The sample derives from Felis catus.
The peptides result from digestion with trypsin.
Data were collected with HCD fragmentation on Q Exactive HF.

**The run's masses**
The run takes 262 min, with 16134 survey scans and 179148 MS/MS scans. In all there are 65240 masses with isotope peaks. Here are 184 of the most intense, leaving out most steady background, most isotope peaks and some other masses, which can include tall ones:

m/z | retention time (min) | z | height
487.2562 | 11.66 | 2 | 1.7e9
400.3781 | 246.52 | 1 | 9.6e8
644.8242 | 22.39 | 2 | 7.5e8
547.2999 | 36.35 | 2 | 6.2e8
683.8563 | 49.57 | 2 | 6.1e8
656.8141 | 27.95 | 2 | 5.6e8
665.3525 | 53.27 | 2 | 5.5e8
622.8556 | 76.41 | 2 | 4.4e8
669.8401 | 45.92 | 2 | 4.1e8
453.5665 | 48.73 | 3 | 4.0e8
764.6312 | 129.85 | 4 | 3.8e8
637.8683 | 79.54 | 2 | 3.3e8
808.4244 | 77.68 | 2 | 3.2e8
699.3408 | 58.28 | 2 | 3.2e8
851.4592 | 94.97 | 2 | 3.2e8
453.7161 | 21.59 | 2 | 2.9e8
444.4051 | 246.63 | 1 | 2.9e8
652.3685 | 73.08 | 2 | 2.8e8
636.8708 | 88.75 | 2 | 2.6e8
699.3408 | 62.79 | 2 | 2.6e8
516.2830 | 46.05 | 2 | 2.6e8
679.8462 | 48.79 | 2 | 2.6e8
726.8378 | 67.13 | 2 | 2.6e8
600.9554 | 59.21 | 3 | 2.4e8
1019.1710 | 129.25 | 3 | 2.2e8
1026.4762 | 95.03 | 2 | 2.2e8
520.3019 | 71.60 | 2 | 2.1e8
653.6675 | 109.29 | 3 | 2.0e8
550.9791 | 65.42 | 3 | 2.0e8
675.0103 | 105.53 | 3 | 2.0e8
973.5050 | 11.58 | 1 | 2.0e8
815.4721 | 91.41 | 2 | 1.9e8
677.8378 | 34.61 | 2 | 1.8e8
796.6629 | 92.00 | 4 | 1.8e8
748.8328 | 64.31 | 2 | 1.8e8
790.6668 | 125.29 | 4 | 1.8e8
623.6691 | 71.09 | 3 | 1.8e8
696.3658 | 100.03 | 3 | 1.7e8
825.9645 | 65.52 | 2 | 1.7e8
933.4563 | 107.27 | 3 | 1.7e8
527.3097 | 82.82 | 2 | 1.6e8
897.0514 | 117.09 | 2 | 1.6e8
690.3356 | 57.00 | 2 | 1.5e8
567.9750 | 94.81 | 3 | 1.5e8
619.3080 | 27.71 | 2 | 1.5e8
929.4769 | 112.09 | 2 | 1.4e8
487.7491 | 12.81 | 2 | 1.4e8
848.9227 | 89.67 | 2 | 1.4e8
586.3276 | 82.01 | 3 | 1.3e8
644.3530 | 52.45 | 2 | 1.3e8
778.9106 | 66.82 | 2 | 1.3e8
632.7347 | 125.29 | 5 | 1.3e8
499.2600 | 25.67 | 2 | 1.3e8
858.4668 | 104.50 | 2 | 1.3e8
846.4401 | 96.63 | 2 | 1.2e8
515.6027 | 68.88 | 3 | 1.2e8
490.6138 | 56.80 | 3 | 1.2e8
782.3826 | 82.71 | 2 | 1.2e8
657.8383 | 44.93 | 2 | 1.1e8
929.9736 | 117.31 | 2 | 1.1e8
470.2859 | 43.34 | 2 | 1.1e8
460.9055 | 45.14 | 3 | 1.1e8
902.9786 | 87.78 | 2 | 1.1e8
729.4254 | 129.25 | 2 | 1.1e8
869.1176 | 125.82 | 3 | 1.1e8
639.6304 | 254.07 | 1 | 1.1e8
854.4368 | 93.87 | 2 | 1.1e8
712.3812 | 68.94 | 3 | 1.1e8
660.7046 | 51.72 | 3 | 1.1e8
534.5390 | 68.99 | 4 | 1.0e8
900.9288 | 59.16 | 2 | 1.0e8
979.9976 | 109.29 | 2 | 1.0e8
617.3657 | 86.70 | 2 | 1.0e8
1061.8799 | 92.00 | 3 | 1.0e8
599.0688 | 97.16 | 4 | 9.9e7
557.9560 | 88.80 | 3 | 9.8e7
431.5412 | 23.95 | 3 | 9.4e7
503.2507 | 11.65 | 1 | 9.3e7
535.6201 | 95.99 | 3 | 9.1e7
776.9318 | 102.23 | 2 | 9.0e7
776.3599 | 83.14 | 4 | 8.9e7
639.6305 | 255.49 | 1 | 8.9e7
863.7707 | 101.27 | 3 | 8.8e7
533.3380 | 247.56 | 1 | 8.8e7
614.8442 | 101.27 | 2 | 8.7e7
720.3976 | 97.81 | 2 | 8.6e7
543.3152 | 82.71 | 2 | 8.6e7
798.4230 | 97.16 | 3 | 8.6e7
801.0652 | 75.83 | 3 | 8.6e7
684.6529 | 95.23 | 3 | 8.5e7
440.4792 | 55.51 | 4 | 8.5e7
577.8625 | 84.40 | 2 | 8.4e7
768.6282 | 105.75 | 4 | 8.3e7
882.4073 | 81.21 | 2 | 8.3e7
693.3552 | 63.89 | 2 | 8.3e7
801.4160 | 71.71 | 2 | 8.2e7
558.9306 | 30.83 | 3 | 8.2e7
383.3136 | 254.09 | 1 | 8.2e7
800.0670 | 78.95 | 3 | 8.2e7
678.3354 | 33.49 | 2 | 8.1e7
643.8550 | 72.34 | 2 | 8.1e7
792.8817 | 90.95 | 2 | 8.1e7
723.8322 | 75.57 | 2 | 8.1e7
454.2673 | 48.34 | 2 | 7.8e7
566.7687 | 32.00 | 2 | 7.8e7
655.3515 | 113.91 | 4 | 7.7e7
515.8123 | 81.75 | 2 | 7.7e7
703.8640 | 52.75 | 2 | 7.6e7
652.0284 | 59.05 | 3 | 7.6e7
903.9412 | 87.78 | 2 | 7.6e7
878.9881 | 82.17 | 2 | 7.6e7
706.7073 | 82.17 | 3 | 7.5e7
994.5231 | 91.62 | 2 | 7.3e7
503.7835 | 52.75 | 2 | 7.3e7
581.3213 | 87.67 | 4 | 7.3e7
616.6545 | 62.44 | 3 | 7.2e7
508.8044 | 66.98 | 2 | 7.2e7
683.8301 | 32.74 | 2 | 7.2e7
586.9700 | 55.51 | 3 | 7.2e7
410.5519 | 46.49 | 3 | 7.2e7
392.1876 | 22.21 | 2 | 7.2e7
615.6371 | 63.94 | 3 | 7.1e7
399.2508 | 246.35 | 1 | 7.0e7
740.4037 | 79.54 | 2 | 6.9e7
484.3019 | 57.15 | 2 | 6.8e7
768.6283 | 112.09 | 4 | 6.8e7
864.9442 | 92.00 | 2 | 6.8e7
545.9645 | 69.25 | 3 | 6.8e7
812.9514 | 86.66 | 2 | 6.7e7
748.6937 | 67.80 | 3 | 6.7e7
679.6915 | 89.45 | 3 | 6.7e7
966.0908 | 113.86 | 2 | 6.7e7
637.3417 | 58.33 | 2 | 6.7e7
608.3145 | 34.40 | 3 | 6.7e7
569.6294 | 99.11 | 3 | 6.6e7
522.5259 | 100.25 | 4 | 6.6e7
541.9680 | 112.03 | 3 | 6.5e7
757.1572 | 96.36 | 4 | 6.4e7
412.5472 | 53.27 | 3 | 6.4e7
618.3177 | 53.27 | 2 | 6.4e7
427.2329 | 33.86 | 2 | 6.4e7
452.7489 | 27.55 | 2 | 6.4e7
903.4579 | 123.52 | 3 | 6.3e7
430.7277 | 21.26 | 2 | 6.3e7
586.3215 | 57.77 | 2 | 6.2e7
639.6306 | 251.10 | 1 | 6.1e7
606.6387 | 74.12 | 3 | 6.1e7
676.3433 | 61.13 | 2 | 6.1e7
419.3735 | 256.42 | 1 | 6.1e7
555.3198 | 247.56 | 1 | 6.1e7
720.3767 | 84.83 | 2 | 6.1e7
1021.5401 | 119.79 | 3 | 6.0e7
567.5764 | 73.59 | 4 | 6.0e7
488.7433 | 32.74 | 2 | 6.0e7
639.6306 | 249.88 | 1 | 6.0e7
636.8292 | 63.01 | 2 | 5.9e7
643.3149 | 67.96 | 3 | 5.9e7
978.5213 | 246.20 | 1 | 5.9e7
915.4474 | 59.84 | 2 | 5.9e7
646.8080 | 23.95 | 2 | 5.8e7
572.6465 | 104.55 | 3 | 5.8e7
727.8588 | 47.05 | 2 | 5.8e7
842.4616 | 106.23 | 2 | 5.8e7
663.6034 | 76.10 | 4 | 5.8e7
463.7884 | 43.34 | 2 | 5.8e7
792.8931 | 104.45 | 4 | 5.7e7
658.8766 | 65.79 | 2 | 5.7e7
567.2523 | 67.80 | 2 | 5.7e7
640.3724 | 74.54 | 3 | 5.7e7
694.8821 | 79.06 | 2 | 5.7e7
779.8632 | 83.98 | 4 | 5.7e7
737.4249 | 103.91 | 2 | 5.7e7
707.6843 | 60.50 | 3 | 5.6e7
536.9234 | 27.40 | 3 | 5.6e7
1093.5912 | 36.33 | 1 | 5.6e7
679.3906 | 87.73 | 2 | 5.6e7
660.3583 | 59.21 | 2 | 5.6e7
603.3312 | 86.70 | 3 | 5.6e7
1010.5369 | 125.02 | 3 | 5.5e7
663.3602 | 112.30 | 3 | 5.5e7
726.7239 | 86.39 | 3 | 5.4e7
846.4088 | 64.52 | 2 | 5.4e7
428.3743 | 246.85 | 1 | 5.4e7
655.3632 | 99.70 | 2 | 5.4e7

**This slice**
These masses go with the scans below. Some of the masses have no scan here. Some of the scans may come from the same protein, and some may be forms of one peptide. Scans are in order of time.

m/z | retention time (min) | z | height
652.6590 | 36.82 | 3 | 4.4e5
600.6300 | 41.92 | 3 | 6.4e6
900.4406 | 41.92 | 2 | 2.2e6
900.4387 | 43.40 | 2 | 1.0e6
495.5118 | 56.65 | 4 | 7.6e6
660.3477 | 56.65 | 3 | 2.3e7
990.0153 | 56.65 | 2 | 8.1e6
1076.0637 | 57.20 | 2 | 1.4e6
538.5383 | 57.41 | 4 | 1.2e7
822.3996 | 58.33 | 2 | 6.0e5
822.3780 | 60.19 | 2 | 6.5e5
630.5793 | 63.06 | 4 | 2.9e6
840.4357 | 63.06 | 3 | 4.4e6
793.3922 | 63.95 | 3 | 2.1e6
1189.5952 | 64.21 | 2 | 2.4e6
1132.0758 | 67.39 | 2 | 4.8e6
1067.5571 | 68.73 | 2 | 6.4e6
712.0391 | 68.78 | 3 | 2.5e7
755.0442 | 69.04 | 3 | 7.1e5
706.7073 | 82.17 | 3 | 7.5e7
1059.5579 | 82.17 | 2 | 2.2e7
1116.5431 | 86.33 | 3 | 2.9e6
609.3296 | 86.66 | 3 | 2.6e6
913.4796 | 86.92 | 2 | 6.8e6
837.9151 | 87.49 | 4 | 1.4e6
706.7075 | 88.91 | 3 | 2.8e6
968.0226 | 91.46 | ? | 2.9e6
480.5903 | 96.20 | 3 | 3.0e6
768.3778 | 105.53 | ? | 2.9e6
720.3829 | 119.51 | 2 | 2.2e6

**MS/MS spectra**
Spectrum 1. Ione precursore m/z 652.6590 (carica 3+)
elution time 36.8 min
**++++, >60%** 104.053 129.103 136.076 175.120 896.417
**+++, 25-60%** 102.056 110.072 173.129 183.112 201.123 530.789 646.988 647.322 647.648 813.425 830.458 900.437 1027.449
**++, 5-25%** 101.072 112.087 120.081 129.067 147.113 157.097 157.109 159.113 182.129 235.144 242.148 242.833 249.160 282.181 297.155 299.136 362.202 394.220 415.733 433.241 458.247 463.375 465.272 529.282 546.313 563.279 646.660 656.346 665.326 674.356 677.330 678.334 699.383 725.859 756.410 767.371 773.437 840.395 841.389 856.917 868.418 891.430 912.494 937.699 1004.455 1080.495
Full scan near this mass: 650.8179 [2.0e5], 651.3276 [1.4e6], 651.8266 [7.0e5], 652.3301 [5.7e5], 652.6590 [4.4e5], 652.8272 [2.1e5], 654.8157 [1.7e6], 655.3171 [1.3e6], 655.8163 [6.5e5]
Peak identities:
175.120: y1
546.313: y5
773.437: y8
830.458: y9
415.733: y9^2
465.272: y10^2
530.789: y11^2
725.859: y15^2
856.917: y17^2
900.437: y18^2
297.155: b5^2
767.371: b7
896.417: b8
1027.449: b9
891.430: b18^2
157.109: y1-H2O
458.247: y4-NH3
529.282: y5-NH3
699.383: y7-NH3
756.410: y8-NH3
813.425: y9-NH3
912.494: y10-NH3
868.418: a8
646.660: p-H2O^3
646.988: p-NH3^3
129.103: internal VG-CO
157.097: internal VG
242.148: internal GLA
102.056: immonium E
104.053: immonium M
112.087: immonium R-NH3
136.076: immonium Y
647.322: p-NH3^3 M+1
Candidate: RSYVSSSEMVGGGLASGRR
Reliability: near certain

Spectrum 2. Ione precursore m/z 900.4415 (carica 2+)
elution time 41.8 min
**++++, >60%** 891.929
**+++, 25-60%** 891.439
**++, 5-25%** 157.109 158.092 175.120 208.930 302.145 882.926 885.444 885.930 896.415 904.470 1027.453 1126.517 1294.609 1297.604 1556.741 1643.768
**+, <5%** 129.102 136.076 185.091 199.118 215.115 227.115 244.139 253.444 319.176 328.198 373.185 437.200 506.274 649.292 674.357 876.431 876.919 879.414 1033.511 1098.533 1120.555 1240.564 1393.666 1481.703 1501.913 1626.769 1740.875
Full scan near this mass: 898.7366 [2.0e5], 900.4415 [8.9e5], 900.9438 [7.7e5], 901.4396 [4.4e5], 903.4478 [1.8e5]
Relative to scan 1, the neutral mass is about 156.09 Da lighter. Shared peaks include that scan's b8, b9 and y1. Moved by the same mass: that scan's y9 to 674.357 (y8 here).
Peak identities:
175.120: y1
319.176: y3
674.357: y8
904.470: y10
1033.511: y11
1120.555: y12
1294.609: y14
1393.666: y15
1556.741: y16
1643.768: y17
244.139: b2
506.274: b4
896.415: b8
1027.453: b9
1126.517: b10
1240.564: b12
1297.604: b13
649.292: b13^2
1481.703: b15
157.109: y1-H2O
158.092: y1-NH3
215.115: y2-NH3
302.145: y3-NH3
373.185: y4-NH3
1626.769: y17-NH3
227.115: b2-NH3
1098.533: a10
891.439: p-H2O^2
891.929: p-NH3^2
437.200: internal SYVS
136.076: immonium Y
Candidate: RSYVSSSEMVGGGLASGR
Reliability: near certain

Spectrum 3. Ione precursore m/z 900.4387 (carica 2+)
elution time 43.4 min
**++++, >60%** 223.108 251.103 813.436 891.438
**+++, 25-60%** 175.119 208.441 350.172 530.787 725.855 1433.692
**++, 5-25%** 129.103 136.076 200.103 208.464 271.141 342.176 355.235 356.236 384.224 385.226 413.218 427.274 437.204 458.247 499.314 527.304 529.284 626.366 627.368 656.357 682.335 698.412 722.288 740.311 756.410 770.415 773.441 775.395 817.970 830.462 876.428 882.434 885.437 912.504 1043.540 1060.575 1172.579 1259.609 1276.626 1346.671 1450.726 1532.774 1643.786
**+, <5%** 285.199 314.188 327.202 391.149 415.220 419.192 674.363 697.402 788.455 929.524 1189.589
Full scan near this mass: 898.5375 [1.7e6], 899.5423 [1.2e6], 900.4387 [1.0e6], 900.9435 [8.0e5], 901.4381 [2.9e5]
Compared with scan 1, this peptide measures about 156.09 Da lighter. Shared peaks include scan 1's y1, y8, y9, y11^2 and y15^2. Shifted by that mass: that scan's b8 to 740.311 (b7 here).
Peak identities:
175.119: y1
773.441: y8
830.462: y9
929.524: y10
1060.575: y11
530.787: y11^2
1276.626: y13
682.335: y14^2
1450.726: y15
725.855: y15^2
775.395: y16^2
251.103: b2
350.172: b3
437.204: b4
740.311: b7
314.188: y2-NH3
458.247: y4-NH3
529.284: y5-NH3
698.412: y7-H2O
756.410: y8-NH3
813.436: y9-NH3
912.504: y10-NH3
1043.540: y11-NH3
1172.579: y12-NH3
1259.609: y13-NH3
1346.671: y14-NH3
1433.692: y15-NH3
1532.774: y16-NH3
419.192: b4-H2O
722.288: b7-H2O
223.108: a2
891.438: p-H2O^2
271.141: internal VGGG
391.149: internal SSSE
136.076: immonium Y
Candidate: SYVSSSEMVGGGLASGRR
Reliability: near certain

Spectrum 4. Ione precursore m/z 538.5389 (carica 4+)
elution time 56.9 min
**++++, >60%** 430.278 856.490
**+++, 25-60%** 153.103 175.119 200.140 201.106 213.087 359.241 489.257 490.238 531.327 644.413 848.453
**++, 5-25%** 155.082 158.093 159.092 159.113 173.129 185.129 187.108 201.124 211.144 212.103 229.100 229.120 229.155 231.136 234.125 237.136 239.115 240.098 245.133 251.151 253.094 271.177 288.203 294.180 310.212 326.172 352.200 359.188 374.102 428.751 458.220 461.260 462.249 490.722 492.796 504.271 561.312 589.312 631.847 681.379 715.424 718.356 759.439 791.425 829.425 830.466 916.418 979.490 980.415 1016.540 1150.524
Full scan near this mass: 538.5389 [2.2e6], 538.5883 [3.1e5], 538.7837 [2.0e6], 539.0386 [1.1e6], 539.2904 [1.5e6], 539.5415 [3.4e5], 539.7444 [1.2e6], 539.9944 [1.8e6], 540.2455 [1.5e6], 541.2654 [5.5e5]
Peak identities:
175.119: y1
288.203: y2
359.241: y3
430.278: y4
531.327: y5
644.413: y6
759.439: y7
856.490: y8
428.751: y8^2
492.796: y9^2
158.093: y1-NH3
271.177: y2-NH3
239.115: b2-H2O
240.098: b2-NH3
352.200: b3-H2O
489.257: b4-H2O
490.238: b4-NH3
245.133: b4-H2O^2
589.312: b5-NH3
718.356: b6-NH3
359.188: b6-H2O^2
980.415: b8-NH3
1150.524: b10-NH3
185.129: internal AL
200.140: internal AK
201.124: internal VE-CO
213.087: internal PD
229.120: internal VE
237.136: internal HV
251.151: internal IH
326.172: internal PDL
Candidate: QQIHVEM[Oxidation]DVAKPDLTAALR
Reliability: near certain

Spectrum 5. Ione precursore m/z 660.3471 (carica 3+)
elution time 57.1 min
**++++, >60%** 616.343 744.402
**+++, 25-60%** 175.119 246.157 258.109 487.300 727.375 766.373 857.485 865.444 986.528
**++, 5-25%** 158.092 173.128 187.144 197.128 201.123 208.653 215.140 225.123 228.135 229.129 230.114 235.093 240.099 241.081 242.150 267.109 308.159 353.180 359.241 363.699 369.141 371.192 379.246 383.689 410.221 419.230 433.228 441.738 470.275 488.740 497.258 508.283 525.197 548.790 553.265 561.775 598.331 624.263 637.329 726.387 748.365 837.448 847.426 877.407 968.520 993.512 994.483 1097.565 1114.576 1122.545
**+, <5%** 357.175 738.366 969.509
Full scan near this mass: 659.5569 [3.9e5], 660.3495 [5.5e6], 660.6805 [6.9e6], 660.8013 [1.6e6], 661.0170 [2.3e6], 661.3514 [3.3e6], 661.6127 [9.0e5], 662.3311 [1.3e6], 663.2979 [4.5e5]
Peak identities:
175.119: y1
246.157: y2
359.241: y3
487.300: y4
616.343: y5
744.402: y6
857.485: y7
986.528: y8
379.246: b3
637.329: b5
766.373: b6
383.689: b6^2
865.444: b7
433.228: b7^2
497.258: b8^2
1122.545: b9
561.775: b9^2
158.092: y1-NH3
229.129: y2-NH3
470.275: y4-NH3
598.331: y5-H2O
726.387: y6-H2O
727.375: y6-NH3
363.699: y6-H2O^2
968.520: y8-H2O
969.509: y8-NH3
1097.565: y9-NH3
548.790: y9-H2O^2
748.365: b6-H2O
847.426: b7-H2O
488.740: b8-NH3^2
553.265: b9-NH3^2
837.448: a7
228.135: internal VQ
230.114: internal QE-CO
240.099: internal QE-H2O
242.150: internal LQ
258.109: internal QE
267.109: internal HE
353.180: internal QEL-H2O
357.175: internal EVQ
371.192: internal QEL
525.197: internal HEEE
Candidate: KIHEEEVQELQEQLAR
Reliability: near certain

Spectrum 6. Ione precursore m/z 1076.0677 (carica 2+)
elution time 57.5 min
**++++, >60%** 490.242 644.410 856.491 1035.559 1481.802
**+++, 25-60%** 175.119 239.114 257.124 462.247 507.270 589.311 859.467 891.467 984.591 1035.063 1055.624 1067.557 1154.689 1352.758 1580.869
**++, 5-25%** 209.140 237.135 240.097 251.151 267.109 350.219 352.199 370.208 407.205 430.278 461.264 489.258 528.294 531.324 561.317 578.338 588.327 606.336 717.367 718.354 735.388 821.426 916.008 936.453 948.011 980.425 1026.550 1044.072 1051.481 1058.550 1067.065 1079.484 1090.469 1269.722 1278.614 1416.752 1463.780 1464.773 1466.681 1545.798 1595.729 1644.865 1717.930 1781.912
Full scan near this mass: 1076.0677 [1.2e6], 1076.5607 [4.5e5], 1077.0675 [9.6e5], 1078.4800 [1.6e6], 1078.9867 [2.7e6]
Same neutral mass as scan 4, at another charge. The peaks in common include scan 4's y1, y4, y5, y6 and y8.
Peak identities:
175.119: y1
430.278: y4
531.324: y5
644.410: y6
856.491: y8
984.591: y9
1055.624: y10
1154.689: y11
1269.722: y12
1416.752: y13
1545.798: y14
1644.865: y15
1781.912: y16
891.467: y16^2
948.011: y17^2
257.124: b2
370.208: b3
507.270: b4
606.336: b5
735.388: b6
1352.758: y13-CH4SO
1481.802: y14-CH4SO
1580.869: y15-CH4SO
1717.930: y16-CH4SO
859.467: y16-CH4SO^2
916.008: y17-CH4SO^2
239.114: b2-H2O
240.097: b2-NH3
352.199: b3-H2O
489.258: b4-H2O
490.242: b4-NH3
588.327: b5-H2O
589.311: b5-NH3
717.367: b6-H2O
718.354: b6-NH3
980.425: b8-NH3
1079.484: b9-NH3
1278.614: b11-NH3
578.338: a5
1044.072: p-CH4SO^2
1067.065: p-H2O^2
1067.557: p-NH3^2
209.140: internal HV-CO
237.135: internal HV
251.151: internal IH
350.219: internal IHV
Candidate: QQIHVEM[Oxidation]DVAKPDLTAALR
Reliability: near certain

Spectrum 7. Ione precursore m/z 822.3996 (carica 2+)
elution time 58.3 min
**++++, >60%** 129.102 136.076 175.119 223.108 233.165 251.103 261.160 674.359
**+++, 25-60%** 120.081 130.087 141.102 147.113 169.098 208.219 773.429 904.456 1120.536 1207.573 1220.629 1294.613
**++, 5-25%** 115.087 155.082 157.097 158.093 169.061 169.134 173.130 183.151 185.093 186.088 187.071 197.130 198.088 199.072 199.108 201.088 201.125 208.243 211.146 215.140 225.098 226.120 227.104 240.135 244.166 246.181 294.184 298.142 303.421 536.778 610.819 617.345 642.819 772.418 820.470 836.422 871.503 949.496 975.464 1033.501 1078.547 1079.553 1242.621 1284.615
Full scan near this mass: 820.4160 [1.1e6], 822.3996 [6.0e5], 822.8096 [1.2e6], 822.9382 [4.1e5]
Compared with scan 3, this peptide measures about 156.08 Da lighter. The peaks in common include that scan's b2 and y1. Moved by the same mass: that scan's y10 to 773.429 (y9 here), y13 to 1120.536 (y12 here).
Peak identities:
175.119: y1
617.345: y7
674.359: y8
773.429: y9
904.456: y10
1033.501: y11
1120.536: y12
1207.573: y13
1294.613: y14
251.103: b2
158.093: y1-NH3
223.108: a2
129.102: internal VG-CO
157.097: internal VG
136.076: immonium Y
Candidate: SYVSSSEMVGGGLASGR
Reliability: near certain

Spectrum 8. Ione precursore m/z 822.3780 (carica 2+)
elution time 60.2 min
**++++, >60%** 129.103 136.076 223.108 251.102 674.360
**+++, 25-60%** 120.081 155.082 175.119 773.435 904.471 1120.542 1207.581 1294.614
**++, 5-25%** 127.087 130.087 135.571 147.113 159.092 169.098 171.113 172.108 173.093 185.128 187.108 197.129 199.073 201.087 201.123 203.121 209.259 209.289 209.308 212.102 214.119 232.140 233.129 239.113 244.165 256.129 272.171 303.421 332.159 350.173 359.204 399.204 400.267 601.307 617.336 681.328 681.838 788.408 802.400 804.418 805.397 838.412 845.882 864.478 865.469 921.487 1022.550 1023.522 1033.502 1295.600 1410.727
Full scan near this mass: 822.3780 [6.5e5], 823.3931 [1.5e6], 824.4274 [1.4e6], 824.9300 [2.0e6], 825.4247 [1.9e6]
The same precursor as scan 7, but 2 min later. Recurring here: scan 7's y7, y8, y9, y10, y11, y12, y13 and y14.
Peak identities:
175.119: y1
232.140: y2
617.336: y7
674.360: y8
773.435: y9
904.471: y10
1033.502: y11
1120.542: y12
1207.581: y13
1294.614: y14
251.102: b2
350.173: b3
332.159: b3-H2O
223.108: a2
169.098: internal VS-H2O
171.113: internal GL
185.128: internal LA
187.108: internal VS
214.119: internal VGG
136.076: immonium Y
Candidate: SYVSSSEMVGGGLASGR
Reliability: near certain

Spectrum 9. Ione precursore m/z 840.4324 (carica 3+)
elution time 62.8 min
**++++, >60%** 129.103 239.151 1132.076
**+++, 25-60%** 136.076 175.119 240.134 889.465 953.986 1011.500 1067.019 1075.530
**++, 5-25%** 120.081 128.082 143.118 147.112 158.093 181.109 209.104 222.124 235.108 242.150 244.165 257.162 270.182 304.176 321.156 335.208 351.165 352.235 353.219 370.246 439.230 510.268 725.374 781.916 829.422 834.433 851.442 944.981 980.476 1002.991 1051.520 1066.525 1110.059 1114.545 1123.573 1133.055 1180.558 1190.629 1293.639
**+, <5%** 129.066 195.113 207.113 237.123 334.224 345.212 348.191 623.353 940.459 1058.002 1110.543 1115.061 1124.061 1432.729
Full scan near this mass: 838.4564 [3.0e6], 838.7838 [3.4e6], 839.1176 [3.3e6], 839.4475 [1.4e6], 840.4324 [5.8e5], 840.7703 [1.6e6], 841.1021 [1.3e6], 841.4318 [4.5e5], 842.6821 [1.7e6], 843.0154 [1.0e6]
Peak identities:
175.119: y1
439.230: y3
510.268: y4
623.353: y5
851.442: y7
980.476: y8
1051.520: y9
1180.558: y10
1293.639: y11
725.374: y12^2
781.916: y13^2
889.465: y15^2
953.986: y16^2
1011.500: y17^2
1075.530: y18^2
1132.076: y19^2
257.162: b2
370.246: b3
158.093: y1-NH3
321.156: y2-NH3
1432.729: y12-NH3
944.981: y16-H2O^2
1002.991: y17-NH3^2
1066.525: y18-H2O^2
1067.019: y18-NH3^2
239.151: b2-H2O
240.134: b2-NH3
120.081: b2-H2O^2
352.235: b3-H2O
353.219: b3-NH3
940.459: b16-NH3^2
834.433: p-H2O^3
242.150: internal LQ
136.076: immonium Y
Candidate: QKLQDETNLRLEAENNLATYR
Reliability: near certain

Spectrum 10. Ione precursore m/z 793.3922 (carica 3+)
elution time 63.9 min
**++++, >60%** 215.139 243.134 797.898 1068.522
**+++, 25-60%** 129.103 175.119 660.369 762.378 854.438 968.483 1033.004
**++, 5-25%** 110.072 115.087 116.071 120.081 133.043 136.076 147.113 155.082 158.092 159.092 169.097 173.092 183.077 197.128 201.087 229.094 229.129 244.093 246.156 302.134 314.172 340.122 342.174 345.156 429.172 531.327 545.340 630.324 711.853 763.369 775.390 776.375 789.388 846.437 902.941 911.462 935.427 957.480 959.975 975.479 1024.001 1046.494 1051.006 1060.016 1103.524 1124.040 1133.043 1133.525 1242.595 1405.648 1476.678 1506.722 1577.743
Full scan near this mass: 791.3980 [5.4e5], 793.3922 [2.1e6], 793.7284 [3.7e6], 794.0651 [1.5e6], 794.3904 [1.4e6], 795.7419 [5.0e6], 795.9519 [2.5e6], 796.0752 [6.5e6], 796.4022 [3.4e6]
Peak identities:
175.119: y1
246.156: y2
531.327: y5
660.369: y6
775.390: y7
846.437: y8
975.479: y9
630.324: y11^2
711.853: y12^2
762.378: y13^2
797.898: y14^2
854.438: y15^2
911.462: y16^2
968.483: y17^2
1033.004: y18^2
1068.522: y19^2
1133.043: y20^2
243.134: b2
314.172: b3
158.092: y1-NH3
229.129: y2-NH3
1506.722: y13-NH3
789.388: y14-NH3^2
902.941: y16-NH3^2
959.975: y17-NH3^2
1024.001: y18-H2O^2
1060.016: y19-NH3^2
1124.040: y20-H2O^2
215.139: a2
155.082: internal AT-H2O
173.092: internal AT
183.077: internal EA-H2O
201.087: internal EA
229.094: internal NN
244.093: internal EN
302.134: internal EAT
429.172: internal AENN
136.076: immonium Y
Candidate: LEAENNLATYRQEADEATLAR
Reliability: near certain

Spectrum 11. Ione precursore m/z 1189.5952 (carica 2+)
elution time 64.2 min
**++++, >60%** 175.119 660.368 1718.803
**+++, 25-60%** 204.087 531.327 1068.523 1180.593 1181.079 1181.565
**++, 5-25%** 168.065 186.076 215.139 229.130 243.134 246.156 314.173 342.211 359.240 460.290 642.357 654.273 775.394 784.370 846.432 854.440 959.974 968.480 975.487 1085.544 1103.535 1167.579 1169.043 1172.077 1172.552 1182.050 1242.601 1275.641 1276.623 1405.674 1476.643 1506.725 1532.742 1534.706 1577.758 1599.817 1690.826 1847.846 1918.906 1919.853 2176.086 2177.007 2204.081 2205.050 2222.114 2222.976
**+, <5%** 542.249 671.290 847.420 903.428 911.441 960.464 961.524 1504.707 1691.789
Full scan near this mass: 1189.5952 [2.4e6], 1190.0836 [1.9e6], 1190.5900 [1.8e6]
Same neutral mass as scan 10, at another charge and at about the same time. Recurring here: that scan's y5, y6, y7, y8, y9, y15^2, y17^2 and y19^2.
Peak identities:
175.119: y1
246.156: y2
359.240: y3
460.290: y4
531.327: y5
660.368: y6
775.394: y7
846.432: y8
975.487: y9
1103.535: y10
854.440: y15^2
968.480: y17^2
1068.523: y19^2
243.134: b2
314.173: b3
1275.641: b11
1532.742: b13
1718.803: b15
1847.846: b16
229.130: y2-NH3
342.211: y3-NH3
642.357: y6-H2O
1242.601: y11-NH3
1405.674: y12-NH3
1506.725: y13-NH3
1577.758: y14-NH3
1690.826: y15-NH3
959.974: y17-NH3^2
654.273: b6-NH3
215.139: a2
1180.593: p-H2O^2
1181.079: p-NH3^2
Candidate: LEAENNLATYRQEADEATLAR
Reliability: near certain

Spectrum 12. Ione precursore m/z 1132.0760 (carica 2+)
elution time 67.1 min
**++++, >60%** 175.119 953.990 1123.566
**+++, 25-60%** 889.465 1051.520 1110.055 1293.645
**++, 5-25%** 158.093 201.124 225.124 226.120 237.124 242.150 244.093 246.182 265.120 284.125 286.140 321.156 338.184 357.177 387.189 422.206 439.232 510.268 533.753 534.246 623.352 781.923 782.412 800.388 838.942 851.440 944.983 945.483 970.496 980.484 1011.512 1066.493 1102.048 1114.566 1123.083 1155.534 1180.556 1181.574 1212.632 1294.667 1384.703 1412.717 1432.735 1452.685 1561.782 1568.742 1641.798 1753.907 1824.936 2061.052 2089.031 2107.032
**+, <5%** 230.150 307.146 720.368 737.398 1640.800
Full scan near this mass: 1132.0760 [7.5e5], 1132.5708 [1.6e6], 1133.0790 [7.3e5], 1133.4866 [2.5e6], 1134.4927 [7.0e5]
Compared with scan 9, this peptide measures about 256.14 Da lighter. The peaks in common include scan 9's y8, y9, y10, y11, y13^2, y15^2, y16^2 and y17^2.
Peak identities:
175.119: y1
338.184: y2
439.232: y3
510.268: y4
623.352: y5
737.398: y6
851.440: y7
980.484: y8
1051.520: y9
1180.556: y10
1293.645: y11
781.923: y13^2
838.942: y14^2
889.465: y15^2
953.990: y16^2
1011.512: y17^2
242.150: b2
357.177: b3
970.496: b8
1212.632: b10
1412.717: b12
1640.800: b14
1824.936: b16
2089.031: b18
158.093: y1-NH3
321.156: y2-NH3
422.206: y3-NH3
720.368: y6-NH3
1432.735: y12-NH3
944.983: y16-H2O^2
945.483: y16-NH3^2
225.124: b2-NH3
1384.703: a12
1123.083: p-H2O^2
1123.566: p-NH3^2
237.124: internal TY-CO
244.093: internal QD
265.120: internal TY
1641.798: b14 M+1
Candidate: LQDETNLRLEAENNLATYR
Reliability: near certain

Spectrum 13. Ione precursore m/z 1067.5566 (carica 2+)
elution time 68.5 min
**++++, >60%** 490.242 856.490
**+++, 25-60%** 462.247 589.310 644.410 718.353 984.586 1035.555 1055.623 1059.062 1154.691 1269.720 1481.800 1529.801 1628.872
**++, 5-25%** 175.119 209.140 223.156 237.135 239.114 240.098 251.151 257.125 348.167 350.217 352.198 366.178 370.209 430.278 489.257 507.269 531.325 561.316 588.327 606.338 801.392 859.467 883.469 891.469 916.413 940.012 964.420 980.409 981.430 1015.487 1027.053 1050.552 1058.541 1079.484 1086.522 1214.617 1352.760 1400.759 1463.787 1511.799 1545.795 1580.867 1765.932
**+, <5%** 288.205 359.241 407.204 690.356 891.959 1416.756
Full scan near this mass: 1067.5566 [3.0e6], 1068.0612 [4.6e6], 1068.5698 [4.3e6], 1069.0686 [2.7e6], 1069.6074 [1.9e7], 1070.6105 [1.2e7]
Relative to scan 6, the neutral mass is about 17.02 Da lighter. The peaks in common include that scan's y8, y9, y10, y11, y12, y13, y14 and y16^2. Shifted by that mass: that scan's b2 to 240.098, b4 to 490.242, b5 to 589.310, b6 to 718.353.
Peak identities:
175.119: y1
288.205: y2
359.241: y3
430.278: y4
531.325: y5
644.410: y6
856.490: y8
984.586: y9
1055.623: y10
1154.691: y11
1269.720: y12
1416.756: y13
1545.795: y14
891.469: y16^2
240.098: b2
490.242: b4
589.310: b5
718.353: b6
980.409: b8
1079.484: b9
1352.760: y13-CH4SO
1481.800: y14-CH4SO
1580.867: y15-CH4SO
859.467: y16-CH4SO^2
801.392: b7-CH4SO
916.413: b8-CH4SO
1015.487: b9-CH4SO
1086.522: b10-CH4SO
1214.617: b11-CH4SO
462.247: a4
561.316: a5
690.356: a6
1035.555: p-CH4SO^2
1058.541: p-H2O^2
209.140: internal HV-CO
223.156: internal IH-CO
237.135: internal HV
251.151: internal IH
348.167: internal HVE-H2O
350.217: internal IHV
366.178: internal HVE
Candidate: [Gln->pyro-Glu]-QQIHVEM[Oxidation]DVAKPDLTAALR
Reliability: near certain

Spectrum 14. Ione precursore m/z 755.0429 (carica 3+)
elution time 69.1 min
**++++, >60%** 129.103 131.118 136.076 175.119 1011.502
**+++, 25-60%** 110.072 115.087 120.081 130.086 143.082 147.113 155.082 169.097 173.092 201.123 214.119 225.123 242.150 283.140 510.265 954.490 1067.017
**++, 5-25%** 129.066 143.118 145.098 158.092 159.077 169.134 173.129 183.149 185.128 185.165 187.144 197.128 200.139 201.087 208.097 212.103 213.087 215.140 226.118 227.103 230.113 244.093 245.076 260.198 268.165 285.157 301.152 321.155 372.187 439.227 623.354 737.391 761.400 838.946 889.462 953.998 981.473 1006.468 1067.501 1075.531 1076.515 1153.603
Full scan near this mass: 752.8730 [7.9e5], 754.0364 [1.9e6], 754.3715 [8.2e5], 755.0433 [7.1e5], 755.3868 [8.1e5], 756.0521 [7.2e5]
Same neutral mass as scan 12, at another charge, but 2 min later. The peaks in common include scan 12's y3, y4, y5, y6, y14^2, y15^2, y16^2 and y17^2.
Peak identities:
175.119: y1
439.227: y3
510.265: y4
623.354: y5
737.391: y6
838.946: y14^2
889.462: y15^2
953.998: y16^2
1011.502: y17^2
1075.531: y18^2
242.150: b2
158.092: y1-NH3
321.155: y2-NH3
1067.017: y18-NH3^2
225.123: b2-NH3
954.490: b17-H2O^2
136.076: immonium Y
Candidate: LQDETNLRLEAENNLATYR
Reliability: near certain

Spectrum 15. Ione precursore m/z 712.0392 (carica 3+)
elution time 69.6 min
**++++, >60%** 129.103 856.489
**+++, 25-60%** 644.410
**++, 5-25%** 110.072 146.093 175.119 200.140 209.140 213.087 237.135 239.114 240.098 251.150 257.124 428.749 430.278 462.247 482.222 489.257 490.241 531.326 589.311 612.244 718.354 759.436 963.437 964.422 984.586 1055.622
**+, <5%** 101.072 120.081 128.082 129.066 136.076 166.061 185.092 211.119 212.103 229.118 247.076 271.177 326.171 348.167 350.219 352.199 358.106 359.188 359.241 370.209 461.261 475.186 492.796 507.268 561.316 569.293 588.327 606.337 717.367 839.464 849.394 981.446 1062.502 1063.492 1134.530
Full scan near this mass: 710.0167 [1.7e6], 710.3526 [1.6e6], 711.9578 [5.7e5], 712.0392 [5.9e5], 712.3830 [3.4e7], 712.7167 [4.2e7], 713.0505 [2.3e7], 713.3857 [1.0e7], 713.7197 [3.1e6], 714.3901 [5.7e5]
The same neutral mass as scan 13, in a different charge state. Shared peaks include scan 13's y1, y3, y4, y5, y6, y8, y9 and y10.
Peak identities:
175.119: y1
359.241: y3
430.278: y4
531.326: y5
644.410: y6
759.436: y7
856.489: y8
428.749: y8^2
984.586: y9
492.796: y9^2
1055.622: y10
240.098: b2
490.241: b4
589.311: b5
718.354: b6
271.177: y2-NH3
839.464: y8-NH3
212.103: a2
462.247: a4
561.316: a5
185.092: internal PD-CO
200.140: internal AK
209.140: internal HV-CO
213.087: internal PD
229.118: internal VE
237.135: internal HV
251.150: internal IH
326.171: internal PDL
350.219: internal IHV
569.293: internal PDLTAA
101.072: immonium Q
110.072: immonium H
Candidate: [Gln->pyro-Glu]-QQIHVEM[Oxidation]DVAKPDLTAALR
Reliability: near certain

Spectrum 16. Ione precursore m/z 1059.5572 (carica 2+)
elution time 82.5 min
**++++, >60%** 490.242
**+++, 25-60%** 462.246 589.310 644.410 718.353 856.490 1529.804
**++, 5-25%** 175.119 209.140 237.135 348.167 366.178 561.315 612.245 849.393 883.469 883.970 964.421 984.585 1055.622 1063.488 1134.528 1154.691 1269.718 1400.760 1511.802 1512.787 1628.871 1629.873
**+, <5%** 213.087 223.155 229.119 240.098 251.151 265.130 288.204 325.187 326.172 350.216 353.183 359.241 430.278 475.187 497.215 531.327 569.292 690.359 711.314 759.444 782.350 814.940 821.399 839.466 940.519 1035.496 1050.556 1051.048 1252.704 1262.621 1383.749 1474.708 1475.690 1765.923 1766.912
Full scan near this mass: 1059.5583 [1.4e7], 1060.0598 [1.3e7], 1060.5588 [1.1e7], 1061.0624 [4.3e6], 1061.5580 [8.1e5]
Against scan 15, this peptide measures about 16.00 Da lighter. Shared peaks include that scan's y3, y4, y5, y6, y7, y8, y9 and y10.
Peak identities:
175.119: y1
288.204: y2
359.241: y3
430.278: y4
531.327: y5
644.410: y6
759.444: y7
856.490: y8
984.585: y9
1055.622: y10
1154.691: y11
1269.718: y12
1400.760: y13
1529.804: y14
1628.871: y15
814.940: y15^2
1765.923: y16
883.469: y16^2
240.098: b2
353.183: b3
490.242: b4
589.310: b5
718.353: b6
849.393: b7
964.421: b8
1063.488: b9
1134.528: b10
1262.621: b11
1474.708: b13
839.466: y8-NH3
1511.802: y14-H2O
1512.787: y14-NH3
325.187: a3
462.246: a4
561.315: a5
690.359: a6
821.399: a7
1035.496: a9
1050.556: p-H2O^2
1051.048: p-NH3^2
209.140: internal HV-CO
213.087: internal PD
223.155: internal IH-CO
229.119: internal VE
237.135: internal HV
251.151: internal IH
326.172: internal PDL
348.167: internal HVE-H2O
350.216: internal IHV
366.178: internal HVE
475.187: internal VEMD
497.215: internal HVEM
569.292: internal PDLTAA
883.970: y16^2 M+1
1629.873: y15 M+1
1766.912: y16 M+1
Candidate: [Gln->pyro-Glu]-QQIHVEMDVAKPDLTAALR
Reliability: near certain

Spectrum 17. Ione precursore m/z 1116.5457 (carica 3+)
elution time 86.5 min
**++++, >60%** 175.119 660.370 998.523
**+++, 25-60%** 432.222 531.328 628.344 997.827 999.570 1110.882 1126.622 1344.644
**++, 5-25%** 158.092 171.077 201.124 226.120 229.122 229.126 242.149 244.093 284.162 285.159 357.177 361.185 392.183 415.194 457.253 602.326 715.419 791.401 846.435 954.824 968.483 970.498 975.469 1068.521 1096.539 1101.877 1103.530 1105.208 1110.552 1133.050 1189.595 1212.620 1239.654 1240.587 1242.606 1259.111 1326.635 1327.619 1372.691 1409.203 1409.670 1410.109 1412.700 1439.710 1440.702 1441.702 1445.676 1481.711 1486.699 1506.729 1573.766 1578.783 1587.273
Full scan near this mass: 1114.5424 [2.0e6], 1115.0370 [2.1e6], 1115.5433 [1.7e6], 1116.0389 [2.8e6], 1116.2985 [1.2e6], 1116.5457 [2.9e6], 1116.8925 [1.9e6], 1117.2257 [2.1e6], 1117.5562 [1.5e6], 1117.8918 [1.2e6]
Against scan 11, this peptide measures about 969.44 Da heavier. Shared peaks include scan 11's y1, y5, y6, y8, y9, y10, y17^2 and y19^2.
Peak identities:
175.119: y1
531.328: y5
660.370: y6
846.435: y8
975.469: y9
1103.530: y10
968.483: y17^2
1068.521: y19^2
1133.050: y20^2
1189.595: y21^2
997.827: y26^3
242.149: b2
357.177: b3
970.498: b8
1212.620: b10
1412.700: b12
1344.644: b23^2
1587.273: b28^2
158.092: y1-NH3
229.126: y2-NH3
1242.606: y11-NH3
1506.729: y13-NH3
1259.111: y22-NH3^2
1372.691: y24-NH3^2
1486.699: b26-NH3^2
1578.783: b28-NH3^2
1110.552: p-H2O^3
1110.882: p-NH3^3
244.093: internal QD
Candidate: LQDETNLRLEAENNLATYRQEADEATLAR
Reliability: very likely

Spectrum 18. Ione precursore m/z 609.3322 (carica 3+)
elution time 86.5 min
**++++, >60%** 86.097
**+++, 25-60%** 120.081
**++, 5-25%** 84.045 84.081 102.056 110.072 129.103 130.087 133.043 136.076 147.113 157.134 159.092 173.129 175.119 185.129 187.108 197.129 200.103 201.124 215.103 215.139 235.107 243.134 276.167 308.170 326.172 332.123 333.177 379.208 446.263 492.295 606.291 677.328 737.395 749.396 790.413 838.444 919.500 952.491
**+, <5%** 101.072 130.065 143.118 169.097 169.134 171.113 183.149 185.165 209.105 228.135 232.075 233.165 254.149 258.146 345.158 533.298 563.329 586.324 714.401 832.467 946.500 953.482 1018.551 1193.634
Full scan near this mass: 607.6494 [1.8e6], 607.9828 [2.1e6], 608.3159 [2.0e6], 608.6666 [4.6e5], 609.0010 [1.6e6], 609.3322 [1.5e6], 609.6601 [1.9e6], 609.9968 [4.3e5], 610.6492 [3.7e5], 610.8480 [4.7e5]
Peak identities:
175.119: y1
276.167: y2
737.395: y6
838.444: y7
952.491: y8
1193.634: y11
215.103: b2
187.108: a2
200.103: internal AGA
84.045: immonium E-H2O
84.081: immonium K-NH3
86.097: immonium L/I
102.056: immonium E
120.081: immonium F
Candidate: VDFSLAGALNTGFKETR
Reliability: near certain

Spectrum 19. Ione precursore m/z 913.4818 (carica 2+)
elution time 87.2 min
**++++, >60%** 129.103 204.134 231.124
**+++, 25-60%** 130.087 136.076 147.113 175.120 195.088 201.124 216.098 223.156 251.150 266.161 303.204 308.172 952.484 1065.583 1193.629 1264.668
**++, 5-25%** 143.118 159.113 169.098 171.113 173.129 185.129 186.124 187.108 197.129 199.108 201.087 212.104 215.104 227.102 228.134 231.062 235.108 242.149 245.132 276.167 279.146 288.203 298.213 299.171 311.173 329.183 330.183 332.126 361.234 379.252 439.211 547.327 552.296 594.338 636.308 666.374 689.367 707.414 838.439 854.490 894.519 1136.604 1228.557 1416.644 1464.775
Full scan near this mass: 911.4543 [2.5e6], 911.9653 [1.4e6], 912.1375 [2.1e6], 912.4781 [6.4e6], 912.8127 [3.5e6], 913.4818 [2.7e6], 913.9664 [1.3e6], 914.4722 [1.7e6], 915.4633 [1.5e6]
Same neutral mass as scan 18, in a different charge state. The peaks in common include scan 18's b2, y1, y2, y7, y8 and y11.
Peak identities:
175.120: y1
276.167: y2
838.439: y7
952.484: y8
1065.583: y9
1136.604: y10
1193.629: y11
1264.668: y12
689.367: y13^2
1464.775: y14
215.104: b2
187.108: a2
242.149: internal LAG
299.171: internal ALN
311.173: internal LNT-H2O
329.183: internal LNT
Candidate: VDFSLAGALNTGFKETR
Reliability: near certain
Apparently also in the isolation window: ALLISTGYSLGDAEFNR, charge 2, m/z 913.97; its peaks: b2 185.129, b3 298.213, y5 636.308, y11 1228.557, y13 1416.644

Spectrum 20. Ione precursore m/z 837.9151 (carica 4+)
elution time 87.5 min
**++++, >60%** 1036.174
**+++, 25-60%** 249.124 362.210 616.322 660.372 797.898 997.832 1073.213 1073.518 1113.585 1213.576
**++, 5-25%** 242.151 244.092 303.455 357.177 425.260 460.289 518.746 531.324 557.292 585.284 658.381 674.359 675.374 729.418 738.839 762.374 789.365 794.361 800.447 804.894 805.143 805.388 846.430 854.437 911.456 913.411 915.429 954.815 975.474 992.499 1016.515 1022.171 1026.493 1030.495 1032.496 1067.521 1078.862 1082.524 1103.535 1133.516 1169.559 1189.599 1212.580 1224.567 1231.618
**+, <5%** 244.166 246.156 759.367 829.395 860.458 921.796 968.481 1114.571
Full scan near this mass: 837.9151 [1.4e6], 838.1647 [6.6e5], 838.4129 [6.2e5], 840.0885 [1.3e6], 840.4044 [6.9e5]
Peak identities:
246.156: y2
460.289: y4
531.324: y5
660.372: y6
846.430: y8
975.474: y9
1103.535: y10
762.374: y13^2
797.898: y14^2
854.437: y15^2
911.456: y16^2
968.481: y17^2
1189.599: y21^2
954.815: y25^3
997.832: y26^3
1036.174: y27^3
1078.862: y28^3
242.151: b2
357.177: b3
829.395: y8-NH3
Candidate: LQDETNLRLEAENNLATYRQEADEATLAR via the M+1 peak
Reliability: toss-up
Close rivals: LQDETN[Deamidated]LRLEAENNLATYRQEADEATLAR [toss-up]

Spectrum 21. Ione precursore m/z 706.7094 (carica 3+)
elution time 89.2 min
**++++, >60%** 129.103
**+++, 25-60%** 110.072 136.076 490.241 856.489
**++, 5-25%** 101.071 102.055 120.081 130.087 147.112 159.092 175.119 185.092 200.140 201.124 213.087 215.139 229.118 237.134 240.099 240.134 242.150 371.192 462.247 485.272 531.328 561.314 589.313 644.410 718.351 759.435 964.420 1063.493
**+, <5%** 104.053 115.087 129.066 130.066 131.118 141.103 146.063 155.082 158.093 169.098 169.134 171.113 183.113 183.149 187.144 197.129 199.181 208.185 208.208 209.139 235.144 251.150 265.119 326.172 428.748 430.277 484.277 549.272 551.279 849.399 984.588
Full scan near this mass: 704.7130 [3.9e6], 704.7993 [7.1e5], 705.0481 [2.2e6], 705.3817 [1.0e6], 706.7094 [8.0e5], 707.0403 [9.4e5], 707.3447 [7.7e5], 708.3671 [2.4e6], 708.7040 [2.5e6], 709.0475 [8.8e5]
The same neutral mass as scan 16, at another charge, but 7 min later. Recurring here: scan 16's b9, y1, y4, y5, y6, y7, y8 and y9.
Peak identities:
175.119: y1
430.277: y4
531.328: y5
644.410: y6
759.435: y7
856.489: y8
428.748: y8^2
984.588: y9
240.099: b2
490.241: b4
589.313: b5
718.351: b6
849.399: b7
964.420: b8
1063.493: b9
158.093: y1-NH3
484.277: y9-NH3^2
462.247: a4
561.314: a5
171.113: internal VA
185.092: internal PD-CO
187.144: internal LT-CO
197.129: internal LT-H2O
200.140: internal AK
201.124: internal VE-CO
209.139: internal HV-CO
213.087: internal PD
215.139: internal LT
229.118: internal VE
237.134: internal HV
242.150: internal QI
251.150: internal IH
326.172: internal PDL
101.071: immonium Q
102.055: immonium E
104.053: immonium M
110.072: immonium H
Candidate: [Gln->pyro-Glu]-QQIHVEMDVAKPDLTAALR
Reliability: near certain

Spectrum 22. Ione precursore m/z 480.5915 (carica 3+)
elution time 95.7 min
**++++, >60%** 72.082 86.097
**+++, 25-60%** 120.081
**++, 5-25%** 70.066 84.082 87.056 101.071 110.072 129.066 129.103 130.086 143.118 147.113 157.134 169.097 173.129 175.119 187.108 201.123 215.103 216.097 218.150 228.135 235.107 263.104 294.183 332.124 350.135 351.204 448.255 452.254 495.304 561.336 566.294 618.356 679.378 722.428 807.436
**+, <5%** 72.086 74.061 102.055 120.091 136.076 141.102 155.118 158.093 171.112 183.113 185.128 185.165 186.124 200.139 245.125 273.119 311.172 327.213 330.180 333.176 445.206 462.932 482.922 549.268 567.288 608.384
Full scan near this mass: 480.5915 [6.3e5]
Compared with scan 19, this peptide measures about 386.20 Da lighter. The peaks in common include scan 19's b2. Shifted by that mass: that scan's y7 to 452.254 (y4 here), y8 to 566.294 (y5 here), y9 to 679.378 (y6 here), y11 to 807.436 (y8 here).
Peak identities:
147.113: y1
74.061: y1^2
294.183: y2
351.204: y3
452.254: y4
566.294: y5
679.378: y6
807.436: y8
215.103: b2
129.103: y1-H2O
130.086: y1-NH3
549.268: y5-NH3
187.108: a2
101.071: internal AG-CO
129.066: internal AG
157.134: internal LA-CO
173.129: internal SL-CO
183.113: internal SL-H2O
185.128: internal LA
200.139: internal LN-CO
201.123: internal SL
216.097: internal NT
228.135: internal LN
235.107: internal FS
263.104: internal DF
273.119: internal NTG
332.124: internal DFS-H2O
350.135: internal DFS
72.082: immonium V
84.082: immonium K-NH3
86.097: immonium L/I
87.056: immonium N
120.081: immonium F
Candidate: VDFSLAGALNTGFK
Reliability: near certain

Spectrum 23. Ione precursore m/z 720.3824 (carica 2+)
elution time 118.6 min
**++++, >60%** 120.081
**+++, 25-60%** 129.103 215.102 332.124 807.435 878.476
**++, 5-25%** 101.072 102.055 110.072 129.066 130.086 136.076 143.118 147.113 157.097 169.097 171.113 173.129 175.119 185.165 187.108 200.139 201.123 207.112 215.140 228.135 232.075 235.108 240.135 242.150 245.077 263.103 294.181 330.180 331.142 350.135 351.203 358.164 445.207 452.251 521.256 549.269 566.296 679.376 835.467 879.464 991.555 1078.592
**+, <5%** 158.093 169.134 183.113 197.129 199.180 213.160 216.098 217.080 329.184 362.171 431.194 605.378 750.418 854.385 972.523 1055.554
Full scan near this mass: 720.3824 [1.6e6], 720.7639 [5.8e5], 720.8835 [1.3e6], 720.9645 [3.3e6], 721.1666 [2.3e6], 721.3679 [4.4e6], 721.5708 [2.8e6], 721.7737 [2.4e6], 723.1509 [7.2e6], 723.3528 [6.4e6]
Same neutral mass as scan 22, in a different charge state, but 23 min later. The peaks in common include that scan's b2, y1, y2, y3, y4, y5, y6 and y8.
Peak identities:
147.113: y1
294.181: y2
351.203: y3
452.251: y4
566.296: y5
679.376: y6
750.418: y7
807.435: y8
878.476: y9
991.555: y10
1078.592: y11
215.102: b2
362.171: b3
129.103: y1-H2O
130.086: y1-NH3
549.269: y5-NH3
431.194: b4-H2O
187.108: a2
101.072: internal AG-CO
129.066: internal AG
173.129: internal SL-CO
183.113: internal SL-H2O
200.139: internal LN-CO
201.123: internal SL
207.112: internal FS-CO
216.098: internal NT
228.135: internal LN
235.108: internal FS
242.150: internal LAG
263.103: internal DF
329.184: internal LNT
332.124: internal DFS-H2O
350.135: internal DFS
120.081: immonium F
Candidate: VDFSLAGALNTGFK
Reliability: near certain

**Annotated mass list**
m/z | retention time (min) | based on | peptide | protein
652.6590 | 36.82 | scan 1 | RSYVSSSEMVGGGLASGRR | GFAP
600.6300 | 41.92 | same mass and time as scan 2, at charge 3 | RSYVSSSEMVGGGLASGR | GFAP
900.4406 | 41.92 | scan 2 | RSYVSSSEMVGGGLASGR | GFAP
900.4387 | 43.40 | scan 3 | SYVSSSEMVGGGLASGRR | GFAP
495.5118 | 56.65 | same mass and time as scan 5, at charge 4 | KIHEEEVQELQEQLAR | GFAP
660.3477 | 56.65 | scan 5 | KIHEEEVQELQEQLAR | GFAP
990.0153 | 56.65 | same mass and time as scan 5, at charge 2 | KIHEEEVQELQEQLAR | GFAP
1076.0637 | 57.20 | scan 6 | QQIHVEM[Oxidation]DVAKPDLTAALR | GFAP
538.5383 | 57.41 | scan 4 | QQIHVEM[Oxidation]DVAKPDLTAALR | GFAP
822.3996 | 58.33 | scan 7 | SYVSSSEMVGGGLASGR | GFAP
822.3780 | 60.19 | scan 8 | SYVSSSEMVGGGLASGR | GFAP
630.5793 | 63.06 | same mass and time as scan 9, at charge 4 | QKLQDETNLRLEAENNLATYR | GFAP
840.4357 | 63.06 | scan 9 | QKLQDETNLRLEAENNLATYR | GFAP
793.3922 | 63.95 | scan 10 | LEAENNLATYRQEADEATLAR | GFAP
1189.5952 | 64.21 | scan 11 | LEAENNLATYRQEADEATLAR | GFAP
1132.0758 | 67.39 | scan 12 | LQDETNLRLEAENNLATYR | GFAP
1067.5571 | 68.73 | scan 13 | [Gln->pyro-Glu]-QQIHVEM[Oxidation]DVAKPDLTAALR | GFAP
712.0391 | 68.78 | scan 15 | [Gln->pyro-Glu]-QQIHVEM[Oxidation]DVAKPDLTAALR | GFAP
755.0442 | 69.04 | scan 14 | LQDETNLRLEAENNLATYR | GFAP
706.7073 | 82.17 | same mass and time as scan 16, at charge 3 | [Gln->pyro-Glu]-QQIHVEMDVAKPDLTAALR | GFAP
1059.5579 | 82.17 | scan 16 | [Gln->pyro-Glu]-QQIHVEMDVAKPDLTAALR | GFAP
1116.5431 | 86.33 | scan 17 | LQDETNLRLEAENNLATYRQEADEATLAR | GFAP
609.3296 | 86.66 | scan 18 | VDFSLAGALNTGFKETR | GFAP
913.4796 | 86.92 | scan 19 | VDFSLAGALNTGFKETR | GFAP
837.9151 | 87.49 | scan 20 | LQDETNLRLEAENNLATYRQEADEATLAR via the M+1 peak (uncertain) | GFAP
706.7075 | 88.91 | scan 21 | [Gln->pyro-Glu]-QQIHVEMDVAKPDLTAALR | GFAP
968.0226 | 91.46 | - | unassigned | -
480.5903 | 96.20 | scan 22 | VDFSLAGALNTGFK | GFAP
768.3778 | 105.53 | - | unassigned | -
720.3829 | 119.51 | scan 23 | VDFSLAGALNTGFK | GFAP

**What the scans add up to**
- Scans 1, 2, 3, 4, 5, 6, 7, 8, 9, 10, 11, 12, 13, 14, 15, 16, 17, 18, 19, 20, 21, 22 and 23: 12 peptides of Glial fibrillary acidic protein (GFAP, A0ABI7WV05). These scans cover residues 12-30, 50-66, 153-183 and 202-236 of its 472 residues.